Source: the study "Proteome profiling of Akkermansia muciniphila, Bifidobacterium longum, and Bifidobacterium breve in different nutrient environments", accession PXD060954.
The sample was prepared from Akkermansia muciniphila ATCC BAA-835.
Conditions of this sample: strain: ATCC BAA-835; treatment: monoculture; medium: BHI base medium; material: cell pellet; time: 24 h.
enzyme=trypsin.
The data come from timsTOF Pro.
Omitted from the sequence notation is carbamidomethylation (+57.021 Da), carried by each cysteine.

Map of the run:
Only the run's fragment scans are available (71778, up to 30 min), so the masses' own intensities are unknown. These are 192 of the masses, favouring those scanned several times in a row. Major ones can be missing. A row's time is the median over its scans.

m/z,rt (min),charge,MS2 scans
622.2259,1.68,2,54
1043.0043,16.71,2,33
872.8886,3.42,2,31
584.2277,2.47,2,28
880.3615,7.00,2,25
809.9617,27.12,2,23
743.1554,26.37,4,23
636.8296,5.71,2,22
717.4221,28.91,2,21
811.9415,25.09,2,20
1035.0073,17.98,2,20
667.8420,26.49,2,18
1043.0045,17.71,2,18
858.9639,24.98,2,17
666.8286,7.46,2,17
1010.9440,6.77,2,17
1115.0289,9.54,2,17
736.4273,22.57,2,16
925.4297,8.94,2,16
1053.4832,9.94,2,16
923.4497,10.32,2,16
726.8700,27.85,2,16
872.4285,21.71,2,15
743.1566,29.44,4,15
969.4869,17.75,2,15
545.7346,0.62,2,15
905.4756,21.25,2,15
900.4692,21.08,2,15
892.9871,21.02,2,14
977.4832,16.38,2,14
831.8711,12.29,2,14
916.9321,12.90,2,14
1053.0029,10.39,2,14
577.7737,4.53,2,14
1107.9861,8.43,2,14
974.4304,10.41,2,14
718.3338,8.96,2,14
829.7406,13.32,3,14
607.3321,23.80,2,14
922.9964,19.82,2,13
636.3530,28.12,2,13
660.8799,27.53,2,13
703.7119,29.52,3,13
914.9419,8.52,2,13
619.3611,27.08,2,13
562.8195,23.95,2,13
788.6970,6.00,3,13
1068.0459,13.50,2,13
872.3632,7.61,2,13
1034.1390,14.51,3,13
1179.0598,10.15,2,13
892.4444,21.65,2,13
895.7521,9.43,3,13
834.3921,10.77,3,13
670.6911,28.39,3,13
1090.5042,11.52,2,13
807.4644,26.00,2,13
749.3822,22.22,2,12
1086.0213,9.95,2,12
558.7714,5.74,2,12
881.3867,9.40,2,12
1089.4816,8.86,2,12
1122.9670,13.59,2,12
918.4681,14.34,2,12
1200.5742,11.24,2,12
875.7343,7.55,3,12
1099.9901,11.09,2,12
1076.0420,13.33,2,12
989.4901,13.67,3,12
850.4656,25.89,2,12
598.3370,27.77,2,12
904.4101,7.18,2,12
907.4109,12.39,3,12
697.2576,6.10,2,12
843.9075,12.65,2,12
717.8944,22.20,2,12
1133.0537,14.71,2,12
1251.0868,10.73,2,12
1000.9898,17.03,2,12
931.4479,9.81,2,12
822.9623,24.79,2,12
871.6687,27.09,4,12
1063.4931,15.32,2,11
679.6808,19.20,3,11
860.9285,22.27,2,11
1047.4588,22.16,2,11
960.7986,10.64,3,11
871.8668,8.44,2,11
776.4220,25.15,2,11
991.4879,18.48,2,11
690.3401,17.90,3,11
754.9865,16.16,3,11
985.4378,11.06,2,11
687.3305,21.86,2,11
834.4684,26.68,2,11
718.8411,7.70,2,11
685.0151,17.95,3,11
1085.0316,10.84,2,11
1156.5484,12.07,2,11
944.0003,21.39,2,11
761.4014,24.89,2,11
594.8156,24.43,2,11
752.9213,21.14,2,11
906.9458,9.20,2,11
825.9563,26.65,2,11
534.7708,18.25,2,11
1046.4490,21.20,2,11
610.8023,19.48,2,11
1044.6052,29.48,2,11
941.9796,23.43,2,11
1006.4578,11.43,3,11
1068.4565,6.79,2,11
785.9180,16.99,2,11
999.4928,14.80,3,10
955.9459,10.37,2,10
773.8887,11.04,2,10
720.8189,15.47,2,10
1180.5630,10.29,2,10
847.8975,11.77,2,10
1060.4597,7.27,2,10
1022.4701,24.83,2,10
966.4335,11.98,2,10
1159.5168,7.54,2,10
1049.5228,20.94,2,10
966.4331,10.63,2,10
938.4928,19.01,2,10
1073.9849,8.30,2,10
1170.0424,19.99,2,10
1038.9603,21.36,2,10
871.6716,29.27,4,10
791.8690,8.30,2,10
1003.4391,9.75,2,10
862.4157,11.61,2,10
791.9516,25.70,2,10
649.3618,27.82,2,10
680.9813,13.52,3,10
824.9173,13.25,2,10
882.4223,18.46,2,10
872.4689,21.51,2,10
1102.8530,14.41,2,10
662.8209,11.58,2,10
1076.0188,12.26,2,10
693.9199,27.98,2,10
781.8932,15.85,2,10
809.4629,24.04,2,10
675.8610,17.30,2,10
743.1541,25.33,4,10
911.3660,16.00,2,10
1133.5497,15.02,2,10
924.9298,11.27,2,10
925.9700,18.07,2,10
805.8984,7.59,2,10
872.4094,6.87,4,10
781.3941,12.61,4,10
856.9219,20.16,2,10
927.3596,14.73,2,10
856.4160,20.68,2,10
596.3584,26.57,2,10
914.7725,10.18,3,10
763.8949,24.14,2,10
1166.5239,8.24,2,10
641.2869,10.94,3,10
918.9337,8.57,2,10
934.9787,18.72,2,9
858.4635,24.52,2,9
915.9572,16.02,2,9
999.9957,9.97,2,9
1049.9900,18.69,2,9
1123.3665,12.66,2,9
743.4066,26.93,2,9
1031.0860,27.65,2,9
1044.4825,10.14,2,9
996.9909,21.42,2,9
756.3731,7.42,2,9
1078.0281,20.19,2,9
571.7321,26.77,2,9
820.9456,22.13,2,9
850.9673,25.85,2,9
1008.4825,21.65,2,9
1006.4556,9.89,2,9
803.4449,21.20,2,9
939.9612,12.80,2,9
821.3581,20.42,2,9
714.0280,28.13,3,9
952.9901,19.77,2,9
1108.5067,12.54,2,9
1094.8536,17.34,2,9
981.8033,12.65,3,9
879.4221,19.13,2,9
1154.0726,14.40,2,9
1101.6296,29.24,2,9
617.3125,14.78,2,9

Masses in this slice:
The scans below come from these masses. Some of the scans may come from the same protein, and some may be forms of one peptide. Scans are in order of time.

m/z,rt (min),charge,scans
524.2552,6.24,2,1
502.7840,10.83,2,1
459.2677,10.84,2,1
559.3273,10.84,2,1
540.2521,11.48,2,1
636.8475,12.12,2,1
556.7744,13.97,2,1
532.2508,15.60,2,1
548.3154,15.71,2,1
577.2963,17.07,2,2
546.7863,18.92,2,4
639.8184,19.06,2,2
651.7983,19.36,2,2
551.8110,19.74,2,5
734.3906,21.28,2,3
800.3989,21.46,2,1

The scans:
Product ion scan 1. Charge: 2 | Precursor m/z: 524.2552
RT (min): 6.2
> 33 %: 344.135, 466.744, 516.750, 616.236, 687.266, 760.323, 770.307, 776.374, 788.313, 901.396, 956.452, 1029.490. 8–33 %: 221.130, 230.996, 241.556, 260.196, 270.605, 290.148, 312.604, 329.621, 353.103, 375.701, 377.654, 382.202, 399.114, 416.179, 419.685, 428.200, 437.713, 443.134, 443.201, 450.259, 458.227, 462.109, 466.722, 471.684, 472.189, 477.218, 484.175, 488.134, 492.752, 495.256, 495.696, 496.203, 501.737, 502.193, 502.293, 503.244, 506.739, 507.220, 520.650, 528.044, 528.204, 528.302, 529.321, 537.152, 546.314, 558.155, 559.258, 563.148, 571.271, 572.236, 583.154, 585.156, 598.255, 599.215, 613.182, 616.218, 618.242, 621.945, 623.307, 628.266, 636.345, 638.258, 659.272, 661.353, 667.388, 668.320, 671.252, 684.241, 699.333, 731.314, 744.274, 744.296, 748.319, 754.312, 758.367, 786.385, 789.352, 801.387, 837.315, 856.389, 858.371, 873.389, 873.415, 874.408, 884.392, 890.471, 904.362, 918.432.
Fragment annotation: 260.196 = y2, 546.314 = y5, 661.353 = y6, 776.374 = y7, 466.744 = y8^2, 502.193 = b4, 616.236 = b5, 687.266 = b6, 344.135 = b6^2, 788.313 = b7, 901.396 = b8, 758.367 = y7-H2O, 458.227 = y8-NH3^2, 484.175 = b4-H2O, 599.215 = b5-NH3, 770.307 = b7-H2O, 884.392 = b8-NH3, 659.272 = a6, 760.323 = a7
Sequence: DRDDNATLK [99%]
Source protein: Uncharacterized protein (Amuc_0126, B2ULS6)

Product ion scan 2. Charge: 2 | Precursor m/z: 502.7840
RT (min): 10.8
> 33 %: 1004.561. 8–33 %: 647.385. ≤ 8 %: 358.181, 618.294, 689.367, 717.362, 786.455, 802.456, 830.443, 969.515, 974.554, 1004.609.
Fragment annotation: 647.385 = y5, 358.181 = b3, 618.294 = b5, 717.362 = b6, 830.443 = b7, 786.455 = y6-NH3, 689.367 = a6, 802.456 = a7, 1004.561 = precursor
Sequence: SNRPYVIR [99%]
Source protein: Uncharacterized protein (Amuc_0126, B2ULS6)

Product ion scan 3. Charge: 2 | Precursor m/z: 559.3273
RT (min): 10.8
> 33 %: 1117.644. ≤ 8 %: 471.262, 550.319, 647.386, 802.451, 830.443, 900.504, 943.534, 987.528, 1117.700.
Relative to scan 2, the neutral mass is about 113.09 Da heavier. Shared peaks include scan 2's y5. Shifted by that mass: that scan's b3 to 471.262 (b4 here), b6 to 830.443 (b7 here), b7 to 943.534 (b8 here).
Fragment annotation: 647.386 = y5, 471.262 = b4, 830.443 = b7, 943.534 = b8, 900.504 = y7-NH3, 987.528 = y8-NH3, 802.451 = a7, 550.319 = precursor-H2O^2, 1117.644 = precursor
Sequence: LSNRPYVIR [90%]
Source protein: Uncharacterized protein (Amuc_0126, B2ULS6)

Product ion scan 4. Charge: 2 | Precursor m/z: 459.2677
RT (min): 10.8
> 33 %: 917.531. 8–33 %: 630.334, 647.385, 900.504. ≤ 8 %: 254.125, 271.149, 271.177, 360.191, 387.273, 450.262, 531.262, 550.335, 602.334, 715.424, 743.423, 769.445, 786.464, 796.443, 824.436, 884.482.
Compared with scan 2, the neutral mass is about 87.03 Da lighter. The peaks in common include that scan's y5. Shifted by that mass: scan 2's b3 to 271.149 (b2 here), b5 to 531.262 (b4 here), b6 to 630.334 (b5 here), b7 to 743.423 (b6 here).
Fragment annotation: 387.273 = y3, 550.335 = y4, 647.385 = y5, 271.149 = b2, 531.262 = b4, 630.334 = b5, 743.423 = b6, 271.177 = y2-NH3, 786.464 = y6-NH3, 254.125 = b2-NH3, 715.424 = a6, 450.262 = precursor-H2O^2, 917.531 = precursor, 360.191 = int PYV
Sequence: NRPYVIR [99%]
Source protein: Uncharacterized protein (Amuc_0126, B2ULS6)

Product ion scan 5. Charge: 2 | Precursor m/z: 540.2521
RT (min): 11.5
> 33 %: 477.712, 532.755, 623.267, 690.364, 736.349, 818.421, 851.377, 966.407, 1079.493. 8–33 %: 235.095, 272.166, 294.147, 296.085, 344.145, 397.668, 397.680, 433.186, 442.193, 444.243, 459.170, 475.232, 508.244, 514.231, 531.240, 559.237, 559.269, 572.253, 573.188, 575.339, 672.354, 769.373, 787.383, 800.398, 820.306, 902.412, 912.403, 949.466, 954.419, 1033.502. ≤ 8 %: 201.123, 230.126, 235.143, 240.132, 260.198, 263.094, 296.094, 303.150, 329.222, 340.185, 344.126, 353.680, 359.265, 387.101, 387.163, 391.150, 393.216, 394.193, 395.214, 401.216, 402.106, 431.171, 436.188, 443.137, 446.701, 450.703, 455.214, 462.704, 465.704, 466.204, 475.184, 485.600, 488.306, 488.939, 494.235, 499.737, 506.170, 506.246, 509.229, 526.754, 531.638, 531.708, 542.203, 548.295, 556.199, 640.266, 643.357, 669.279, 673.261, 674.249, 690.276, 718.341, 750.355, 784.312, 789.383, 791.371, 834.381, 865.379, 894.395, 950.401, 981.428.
Fragment annotation: 294.147 = y2, 393.216 = y3, 508.244 = y4, 623.267 = y5, 736.349 = y6, 851.377 = y7, 966.407 = y8, 344.145 = b3, 572.253 = b5, 444.243 = y4-CH4SO, 559.269 = y5-CH4SO, 672.354 = y6-CH4SO, 718.341 = y6-H2O, 787.383 = y7-CH4SO, 902.412 = y8-CH4SO, 201.123 = a2, 531.240 = precursor-H2O^2, 1079.493 = precursor, 459.170 = int DDLD
Sequence: LDDLDDVM(ox)K [90%]
Source protein: Uncharacterized protein (Amuc_0126, B2ULS6)
Probable second peptide in the scan: MMQDSEVIK, 2+, precursor 540.75. Ions: 359.265 = y3, 488.306 = y4, 506.170 = b4, 575.339 = y5, 690.364 = y6, 818.421 = y7, 949.466 = y8

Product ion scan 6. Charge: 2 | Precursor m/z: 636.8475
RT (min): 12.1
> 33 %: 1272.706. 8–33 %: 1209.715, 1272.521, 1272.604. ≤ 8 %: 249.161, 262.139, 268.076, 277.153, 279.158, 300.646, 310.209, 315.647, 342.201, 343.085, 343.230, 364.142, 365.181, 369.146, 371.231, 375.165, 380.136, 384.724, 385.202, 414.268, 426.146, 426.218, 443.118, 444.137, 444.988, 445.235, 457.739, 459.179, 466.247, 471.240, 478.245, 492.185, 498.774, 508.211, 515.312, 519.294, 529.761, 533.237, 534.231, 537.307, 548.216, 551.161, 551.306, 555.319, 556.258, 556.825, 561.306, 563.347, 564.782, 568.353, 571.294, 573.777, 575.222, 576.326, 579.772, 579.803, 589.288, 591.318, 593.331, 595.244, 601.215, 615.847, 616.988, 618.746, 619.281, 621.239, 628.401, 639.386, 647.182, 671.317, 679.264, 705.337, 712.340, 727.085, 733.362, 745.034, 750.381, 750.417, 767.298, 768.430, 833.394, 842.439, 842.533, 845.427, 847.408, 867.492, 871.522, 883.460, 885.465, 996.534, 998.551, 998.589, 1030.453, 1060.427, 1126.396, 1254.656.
Fragment annotation: 568.353 = y5, 639.386 = y6, 768.430 = y7, 384.724 = y7^2, 883.460 = y8, 996.534 = y9, 498.774 = y9^2, 555.319 = y10^2, 277.153 = b2, 705.337 = b6, 750.417 = y7-H2O, 249.161 = a2
Sequence: YLIDEAPPAKR [90%]
Source protein: Uncharacterized protein (Amuc_0126, B2ULS6)
Probable second peptide in the scan: KM(ox)QEILTAPVK, 2+, precursor 637.36. Ions: 343.230 = y3, 414.268 = y4, 515.312 = y5, 533.237 = b4, 628.401 = y6

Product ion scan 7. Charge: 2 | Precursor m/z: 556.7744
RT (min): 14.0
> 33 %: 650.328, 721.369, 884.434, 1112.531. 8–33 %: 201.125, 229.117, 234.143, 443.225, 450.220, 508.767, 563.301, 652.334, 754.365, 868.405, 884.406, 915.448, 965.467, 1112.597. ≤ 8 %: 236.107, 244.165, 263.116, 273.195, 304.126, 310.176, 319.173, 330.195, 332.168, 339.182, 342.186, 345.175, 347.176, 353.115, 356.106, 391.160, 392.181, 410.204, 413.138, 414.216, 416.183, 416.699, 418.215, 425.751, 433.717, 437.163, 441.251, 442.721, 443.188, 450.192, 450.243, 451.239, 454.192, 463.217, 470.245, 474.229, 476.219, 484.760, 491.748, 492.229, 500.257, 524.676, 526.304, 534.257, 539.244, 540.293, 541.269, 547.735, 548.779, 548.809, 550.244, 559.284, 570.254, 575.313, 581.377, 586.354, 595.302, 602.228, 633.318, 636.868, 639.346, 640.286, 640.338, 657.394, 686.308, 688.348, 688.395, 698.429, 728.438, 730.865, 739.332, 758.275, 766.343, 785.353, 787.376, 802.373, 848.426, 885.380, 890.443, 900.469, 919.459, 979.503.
Fragment annotation: 234.143 = y2, 450.220 = y4, 563.301 = y5, 650.328 = y6, 721.369 = y7, 884.434 = y8, 442.721 = y8^2, 229.117 = b2, 392.181 = b3, 463.217 = b4, 550.244 = b5, 345.175 = y3-H2O, 633.318 = y6-NH3, 433.717 = y8-H2O^2, 979.503 = y9-H2O, 201.125 = a2
Sequence: DLYASISESK [99%]
Source protein: Uncharacterized protein (Amuc_0126, B2ULS6)

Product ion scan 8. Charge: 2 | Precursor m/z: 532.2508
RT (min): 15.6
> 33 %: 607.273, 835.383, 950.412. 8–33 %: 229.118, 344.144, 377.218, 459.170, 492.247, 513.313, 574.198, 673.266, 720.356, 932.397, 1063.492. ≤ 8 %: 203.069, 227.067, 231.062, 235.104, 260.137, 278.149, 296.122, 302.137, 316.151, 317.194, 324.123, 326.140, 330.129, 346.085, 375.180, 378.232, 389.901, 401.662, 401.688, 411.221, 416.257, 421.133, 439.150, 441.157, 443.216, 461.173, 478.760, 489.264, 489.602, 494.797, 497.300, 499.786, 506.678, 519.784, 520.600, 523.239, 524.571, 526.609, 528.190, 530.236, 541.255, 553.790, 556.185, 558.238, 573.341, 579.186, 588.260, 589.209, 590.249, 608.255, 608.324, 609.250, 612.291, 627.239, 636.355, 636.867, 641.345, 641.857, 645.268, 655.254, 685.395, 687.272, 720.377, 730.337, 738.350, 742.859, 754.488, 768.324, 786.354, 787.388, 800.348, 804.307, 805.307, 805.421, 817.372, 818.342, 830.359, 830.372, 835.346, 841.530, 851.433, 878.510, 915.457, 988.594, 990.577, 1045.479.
Against scan 5, the neutral mass is about 16.00 Da lighter. Recurring here: scan 5's b3. Shifted by that mass: scan 5's y2 to 278.149, y3 to 377.218, y4 to 492.247, y5 to 607.273, y6 to 720.356.
Fragment annotation: 278.149 = y2, 377.218 = y3, 492.247 = y4, 607.273 = y5, 720.356 = y6, 835.383 = y7, 950.412 = y8, 229.118 = b2, 344.144 = b3, 687.272 = b6, 786.354 = b7, 590.249 = y5-NH3, 817.372 = y7-H2O, 932.397 = y8-H2O, 316.151 = a3, 523.239 = precursor-H2O^2, 1063.492 = precursor, 231.062 = int DD, 330.129 = int DDV, 459.170 = int DDLD
Sequence: LDDLDDVMK [99%]
Source protein: Uncharacterized protein (Amuc_0126, B2ULS6)

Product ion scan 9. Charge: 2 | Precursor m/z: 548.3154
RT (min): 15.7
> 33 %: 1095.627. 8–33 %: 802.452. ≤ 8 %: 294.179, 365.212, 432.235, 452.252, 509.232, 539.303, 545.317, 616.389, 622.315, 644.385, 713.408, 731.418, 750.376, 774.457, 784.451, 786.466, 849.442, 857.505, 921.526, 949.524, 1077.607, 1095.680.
Fragment annotation: 294.179 = y2, 365.212 = y3, 452.252 = y4, 432.235 = b3, 545.317 = b4, 644.385 = b5, 731.418 = b6, 802.452 = b7, 949.524 = b8, 921.526 = y8-H2O, 713.408 = b6-H2O, 784.451 = b7-H2O, 616.389 = a5, 774.457 = a7, 539.303 = precursor-H2O^2, 1095.627 = precursor
Sequence: RQFLVSAFK [99%]
Source protein: Uncharacterized protein (Amuc_0126, B2ULS6)

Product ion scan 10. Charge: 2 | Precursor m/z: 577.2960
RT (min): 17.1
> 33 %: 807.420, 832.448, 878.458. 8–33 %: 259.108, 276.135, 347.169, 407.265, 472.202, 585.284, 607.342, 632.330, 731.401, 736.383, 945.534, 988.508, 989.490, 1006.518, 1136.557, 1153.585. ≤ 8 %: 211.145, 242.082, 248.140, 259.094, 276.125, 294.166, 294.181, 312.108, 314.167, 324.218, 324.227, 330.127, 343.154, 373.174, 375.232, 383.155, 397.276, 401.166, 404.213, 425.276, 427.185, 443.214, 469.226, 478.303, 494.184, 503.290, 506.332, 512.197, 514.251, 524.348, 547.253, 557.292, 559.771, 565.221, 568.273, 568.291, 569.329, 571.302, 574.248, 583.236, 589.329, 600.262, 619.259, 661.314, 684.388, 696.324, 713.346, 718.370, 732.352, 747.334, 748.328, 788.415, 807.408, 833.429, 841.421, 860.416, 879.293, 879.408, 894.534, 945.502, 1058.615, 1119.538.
Fragment annotation: 294.181 = y2, 407.265 = y3, 478.303 = y4, 607.342 = y5, 736.383 = y6, 807.420 = y7, 404.213 = y7^2, 878.458 = y8, 1006.518 = y9, 276.135 = b2, 347.169 = b3, 547.253 = b5, 747.334 = b7, 860.416 = b8, 589.329 = y5-H2O, 718.370 = y6-H2O, 988.508 = y9-H2O, 259.108 = b2-NH3, 989.490 = b9-H2O, 248.140 = a2, 568.291 = precursor-H2O^2, 1153.585 = precursor, 259.094 = int EE, 330.127 = int AEE, 401.166 = int AAEE, 443.214 = int EEAL
Sequence: FQAAEEALFK [99%]
Source protein: Uncharacterized protein (Amuc_0126, B2ULS6)

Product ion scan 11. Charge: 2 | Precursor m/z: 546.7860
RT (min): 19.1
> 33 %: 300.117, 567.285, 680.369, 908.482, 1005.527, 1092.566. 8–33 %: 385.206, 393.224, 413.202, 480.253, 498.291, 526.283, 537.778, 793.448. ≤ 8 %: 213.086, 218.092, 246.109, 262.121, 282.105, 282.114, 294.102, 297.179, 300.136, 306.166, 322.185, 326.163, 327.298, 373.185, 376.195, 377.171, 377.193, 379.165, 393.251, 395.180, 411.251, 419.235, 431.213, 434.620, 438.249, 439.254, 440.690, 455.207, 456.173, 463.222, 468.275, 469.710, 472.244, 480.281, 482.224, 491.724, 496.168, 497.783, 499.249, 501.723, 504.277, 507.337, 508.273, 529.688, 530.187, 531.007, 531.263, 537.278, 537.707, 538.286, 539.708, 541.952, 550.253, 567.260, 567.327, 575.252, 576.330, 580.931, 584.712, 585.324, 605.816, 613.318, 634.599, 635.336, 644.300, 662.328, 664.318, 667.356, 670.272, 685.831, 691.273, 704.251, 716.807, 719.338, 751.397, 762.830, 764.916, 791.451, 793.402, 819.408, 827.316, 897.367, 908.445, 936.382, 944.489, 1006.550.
Fragment annotation: 322.185 = y2, 393.224 = y3, 480.253 = y4, 567.285 = y5, 680.369 = y6, 793.448 = y7, 908.482 = y8, 1005.527 = y9, 300.117 = b3, 413.202 = b4, 526.283 = b5, 613.318 = b6, 376.195 = y3-NH3, 463.222 = y4-NH3, 550.253 = y5-NH3, 282.105 = b3-H2O, 508.273 = b5-H2O, 385.206 = a4, 498.291 = a5, 585.324 = a6, 537.778 = precursor-H2O^2, 1092.566 = precursor, 213.086 = int PD, 246.109 = int SSA, 439.254 = int PDLI
Sequence: SPDLISSAFR [99%]
Source protein: Uncharacterized protein (Amuc_0126, B2ULS6)

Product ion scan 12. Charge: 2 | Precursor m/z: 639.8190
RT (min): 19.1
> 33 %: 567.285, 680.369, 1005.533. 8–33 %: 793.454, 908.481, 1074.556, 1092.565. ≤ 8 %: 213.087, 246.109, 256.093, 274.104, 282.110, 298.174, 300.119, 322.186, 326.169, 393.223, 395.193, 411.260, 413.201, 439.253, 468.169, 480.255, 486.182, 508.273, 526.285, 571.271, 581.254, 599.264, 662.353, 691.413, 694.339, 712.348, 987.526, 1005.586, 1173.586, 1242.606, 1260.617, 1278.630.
Compared with scan 11, this peptide measures about 186.07 Da heavier. Shared peaks include that scan's y2, y3, y4, y5, y6, y7, y8 and y9. Moved by the same mass: that scan's b3 to 486.182 (b5 here), b4 to 599.264 (b6 here), b5 to 712.348 (b7 here).
Fragment annotation: 322.186 = y2, 393.223 = y3, 480.255 = y4, 567.285 = y5, 680.369 = y6, 793.454 = y7, 908.481 = y8, 1005.533 = y9, 1092.565 = y10, 274.104 = b3, 486.182 = b5, 599.264 = b6, 712.348 = b7, 662.353 = y6-H2O, 987.526 = y9-H2O, 1074.556 = y10-H2O, 256.093 = b3-H2O, 468.169 = b5-H2O, 581.254 = b6-H2O, 694.339 = b7-H2O, 246.109 = a3, 571.271 = a6, 1278.630 = precursor, 213.087 = int PD, 282.110 = int SPD-H2O, 300.119 = int SPD, 326.169 = int PDL, 413.201 = int SPDL, 439.253 = int PDLI, 526.285 = int PDLIS
Sequence: DASPDLISSAFR [99%]
Source protein: Uncharacterized protein (Amuc_0126, B2ULS6)

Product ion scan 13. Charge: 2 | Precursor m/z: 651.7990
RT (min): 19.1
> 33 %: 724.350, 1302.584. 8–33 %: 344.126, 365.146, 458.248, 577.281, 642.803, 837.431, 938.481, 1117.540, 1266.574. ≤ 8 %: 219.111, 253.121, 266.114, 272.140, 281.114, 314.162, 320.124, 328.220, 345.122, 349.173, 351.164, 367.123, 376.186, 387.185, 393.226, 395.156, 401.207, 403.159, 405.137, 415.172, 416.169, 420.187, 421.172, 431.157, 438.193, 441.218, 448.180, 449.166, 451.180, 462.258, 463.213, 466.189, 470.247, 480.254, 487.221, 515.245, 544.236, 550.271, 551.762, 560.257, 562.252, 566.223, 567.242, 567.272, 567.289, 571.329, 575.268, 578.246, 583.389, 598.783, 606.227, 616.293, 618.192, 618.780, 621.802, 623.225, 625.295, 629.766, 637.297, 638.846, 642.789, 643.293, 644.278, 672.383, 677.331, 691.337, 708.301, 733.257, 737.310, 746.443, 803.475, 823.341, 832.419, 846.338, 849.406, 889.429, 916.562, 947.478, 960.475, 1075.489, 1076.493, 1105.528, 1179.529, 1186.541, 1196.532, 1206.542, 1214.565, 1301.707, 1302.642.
Fragment annotation: 393.226 = y3, 480.254 = y4, 567.289 = y5, 515.245 = y9^2, 623.225 = b6, 823.341 = b8, 642.789 = precursor-H2O^2, 643.293 = precursor-NH3^2, 1302.584 = precursor
Sequence: DASPDLISSAFR, carrying an aluminium ion in place of three protons (+23.958 Da) at an undetermined site [30%]
Source protein: Uncharacterized protein (Amuc_0126, B2ULS6), if the peptide is right

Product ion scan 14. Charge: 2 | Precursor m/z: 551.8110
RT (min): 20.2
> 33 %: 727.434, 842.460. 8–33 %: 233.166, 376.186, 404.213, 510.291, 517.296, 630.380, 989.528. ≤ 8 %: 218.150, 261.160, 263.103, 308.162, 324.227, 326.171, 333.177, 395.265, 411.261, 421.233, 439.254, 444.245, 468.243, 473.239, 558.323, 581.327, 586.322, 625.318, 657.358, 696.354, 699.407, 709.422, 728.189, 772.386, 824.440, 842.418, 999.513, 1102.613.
Fragment annotation: 218.150 = y2, 333.177 = y3, 404.213 = y4, 517.296 = y5, 630.380 = y6, 727.434 = y7, 842.460 = y8, 989.528 = y9, 261.160 = b2, 376.186 = b3, 473.239 = b4, 586.322 = b5, 699.407 = b6, 709.422 = y7-H2O, 233.166 = a2, 1102.613 = precursor, 263.103 = int FD, 324.227 = int PLI, 326.171 = int DPL, 395.265 = int PLIA, 439.254 = int DPLI, 510.291 = int PLIAD, 581.327 = int PLIADA
Sequence: LFDPLIADAK [99%]
Source protein: Uncharacterized protein (Amuc_0126, B2ULS6)

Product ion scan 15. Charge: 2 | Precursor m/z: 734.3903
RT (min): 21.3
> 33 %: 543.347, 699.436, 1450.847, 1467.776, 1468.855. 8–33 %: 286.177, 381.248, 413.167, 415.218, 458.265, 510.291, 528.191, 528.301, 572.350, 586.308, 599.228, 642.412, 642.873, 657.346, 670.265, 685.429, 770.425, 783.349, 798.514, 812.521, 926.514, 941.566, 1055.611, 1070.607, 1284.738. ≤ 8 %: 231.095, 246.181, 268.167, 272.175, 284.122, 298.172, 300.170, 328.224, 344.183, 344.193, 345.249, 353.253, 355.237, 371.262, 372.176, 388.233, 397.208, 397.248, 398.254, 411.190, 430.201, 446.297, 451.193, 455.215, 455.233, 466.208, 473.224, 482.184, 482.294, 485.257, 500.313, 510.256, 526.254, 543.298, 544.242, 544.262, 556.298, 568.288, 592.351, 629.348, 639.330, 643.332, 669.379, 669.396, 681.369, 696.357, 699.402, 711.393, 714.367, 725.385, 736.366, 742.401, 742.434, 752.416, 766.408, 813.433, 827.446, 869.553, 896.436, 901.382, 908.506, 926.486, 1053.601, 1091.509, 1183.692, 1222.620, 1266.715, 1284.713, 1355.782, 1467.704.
Fragment annotation: 388.233 = y3, 572.350 = y5, 685.429 = y6, 798.514 = y7, 869.553 = y8, 1055.611 = y10, 284.122 = b3, 413.167 = b4, 528.191 = b5, 599.228 = b6, 670.265 = b7, 783.349 = b8, 896.436 = b9, 725.385 = precursor-H2O^2, 1467.776 = precursor
Sequence: PDAEDAALLLANVR [90%]
Source protein: Uncharacterized protein (Amuc_0126, B2ULS6)

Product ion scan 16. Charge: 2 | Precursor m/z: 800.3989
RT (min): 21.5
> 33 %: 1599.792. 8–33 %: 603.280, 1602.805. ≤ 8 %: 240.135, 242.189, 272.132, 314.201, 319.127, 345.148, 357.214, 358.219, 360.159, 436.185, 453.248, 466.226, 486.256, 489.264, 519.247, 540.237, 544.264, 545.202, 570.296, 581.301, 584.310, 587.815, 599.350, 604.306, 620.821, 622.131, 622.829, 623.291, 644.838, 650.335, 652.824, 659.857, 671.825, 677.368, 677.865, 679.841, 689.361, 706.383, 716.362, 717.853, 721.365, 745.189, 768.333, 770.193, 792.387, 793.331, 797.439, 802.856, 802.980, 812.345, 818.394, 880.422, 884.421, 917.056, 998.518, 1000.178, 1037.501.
Compared with scan 7, the neutral mass is about 487.25 Da heavier. Shared peaks include that scan's y6, y7 and y8. Moved by the same mass: that scan's b2 to 716.362 (b6 here), b5 to 1037.501 (b9 here).
Fragment annotation: 650.335 = y6, 721.365 = y7, 884.421 = y8, 620.821 = y11^2, 677.368 = y12^2, 360.159 = b3, 603.280 = b5, 716.362 = b6, 1037.501 = b9, 519.247 = b9^2, 1599.792 = precursor, 677.865 = y12^2 iso1
Sequence: DMLKDLYASISESK [90%]
Source protein: Uncharacterized protein (Amuc_0126, B2ULS6)

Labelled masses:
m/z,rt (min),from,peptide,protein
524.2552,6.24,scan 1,DRDDNATLK,Uncharacterized protein (B2ULS6)
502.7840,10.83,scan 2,SNRPYVIR,Uncharacterized protein (B2ULS6)
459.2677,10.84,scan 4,NRPYVIR,Uncharacterized protein (B2ULS6)
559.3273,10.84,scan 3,LSNRPYVIR,Uncharacterized protein (B2ULS6)
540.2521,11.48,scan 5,LDDLDDVM(ox)K,Uncharacterized protein (B2ULS6)
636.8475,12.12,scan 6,YLIDEAPPAKR,Uncharacterized protein (B2ULS6)
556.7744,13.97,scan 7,DLYASISESK,Uncharacterized protein (B2ULS6)
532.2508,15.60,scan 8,LDDLDDVMK,Uncharacterized protein (B2ULS6)
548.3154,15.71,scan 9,RQFLVSAFK,Uncharacterized protein (B2ULS6)
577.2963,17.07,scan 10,FQAAEEALFK,Uncharacterized protein (B2ULS6)
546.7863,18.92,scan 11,SPDLISSAFR,Uncharacterized protein (B2ULS6)
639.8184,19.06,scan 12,DASPDLISSAFR,Uncharacterized protein (B2ULS6)
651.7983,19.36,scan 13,"DASPDLISSAFR and an aluminium ion in place of three protons (+23.958 Da), position not fixed by the fragments (only a guess)","Uncharacterized protein (B2ULS6), if the peptide is right"
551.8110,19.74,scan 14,LFDPLIADAK,Uncharacterized protein (B2ULS6)
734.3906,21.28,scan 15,PDAEDAALLLANVR,Uncharacterized protein (B2ULS6)
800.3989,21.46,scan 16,DMLKDLYASISESK,Uncharacterized protein (B2ULS6)

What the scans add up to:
- Scans 1, 2, 3, 4, 5, 6, 7, 8, 9, 10, 11, 12, 14, 15 and 16: 14 peptides of Uncharacterized protein (Amuc_0126, B2ULS6). These scans cover residues 376-389, 452-465, 486-494, 500-511, 515-525, 623-641, 646-654, 656-664 and 684-693 of its 769 residues. Scan 13 may belong here too.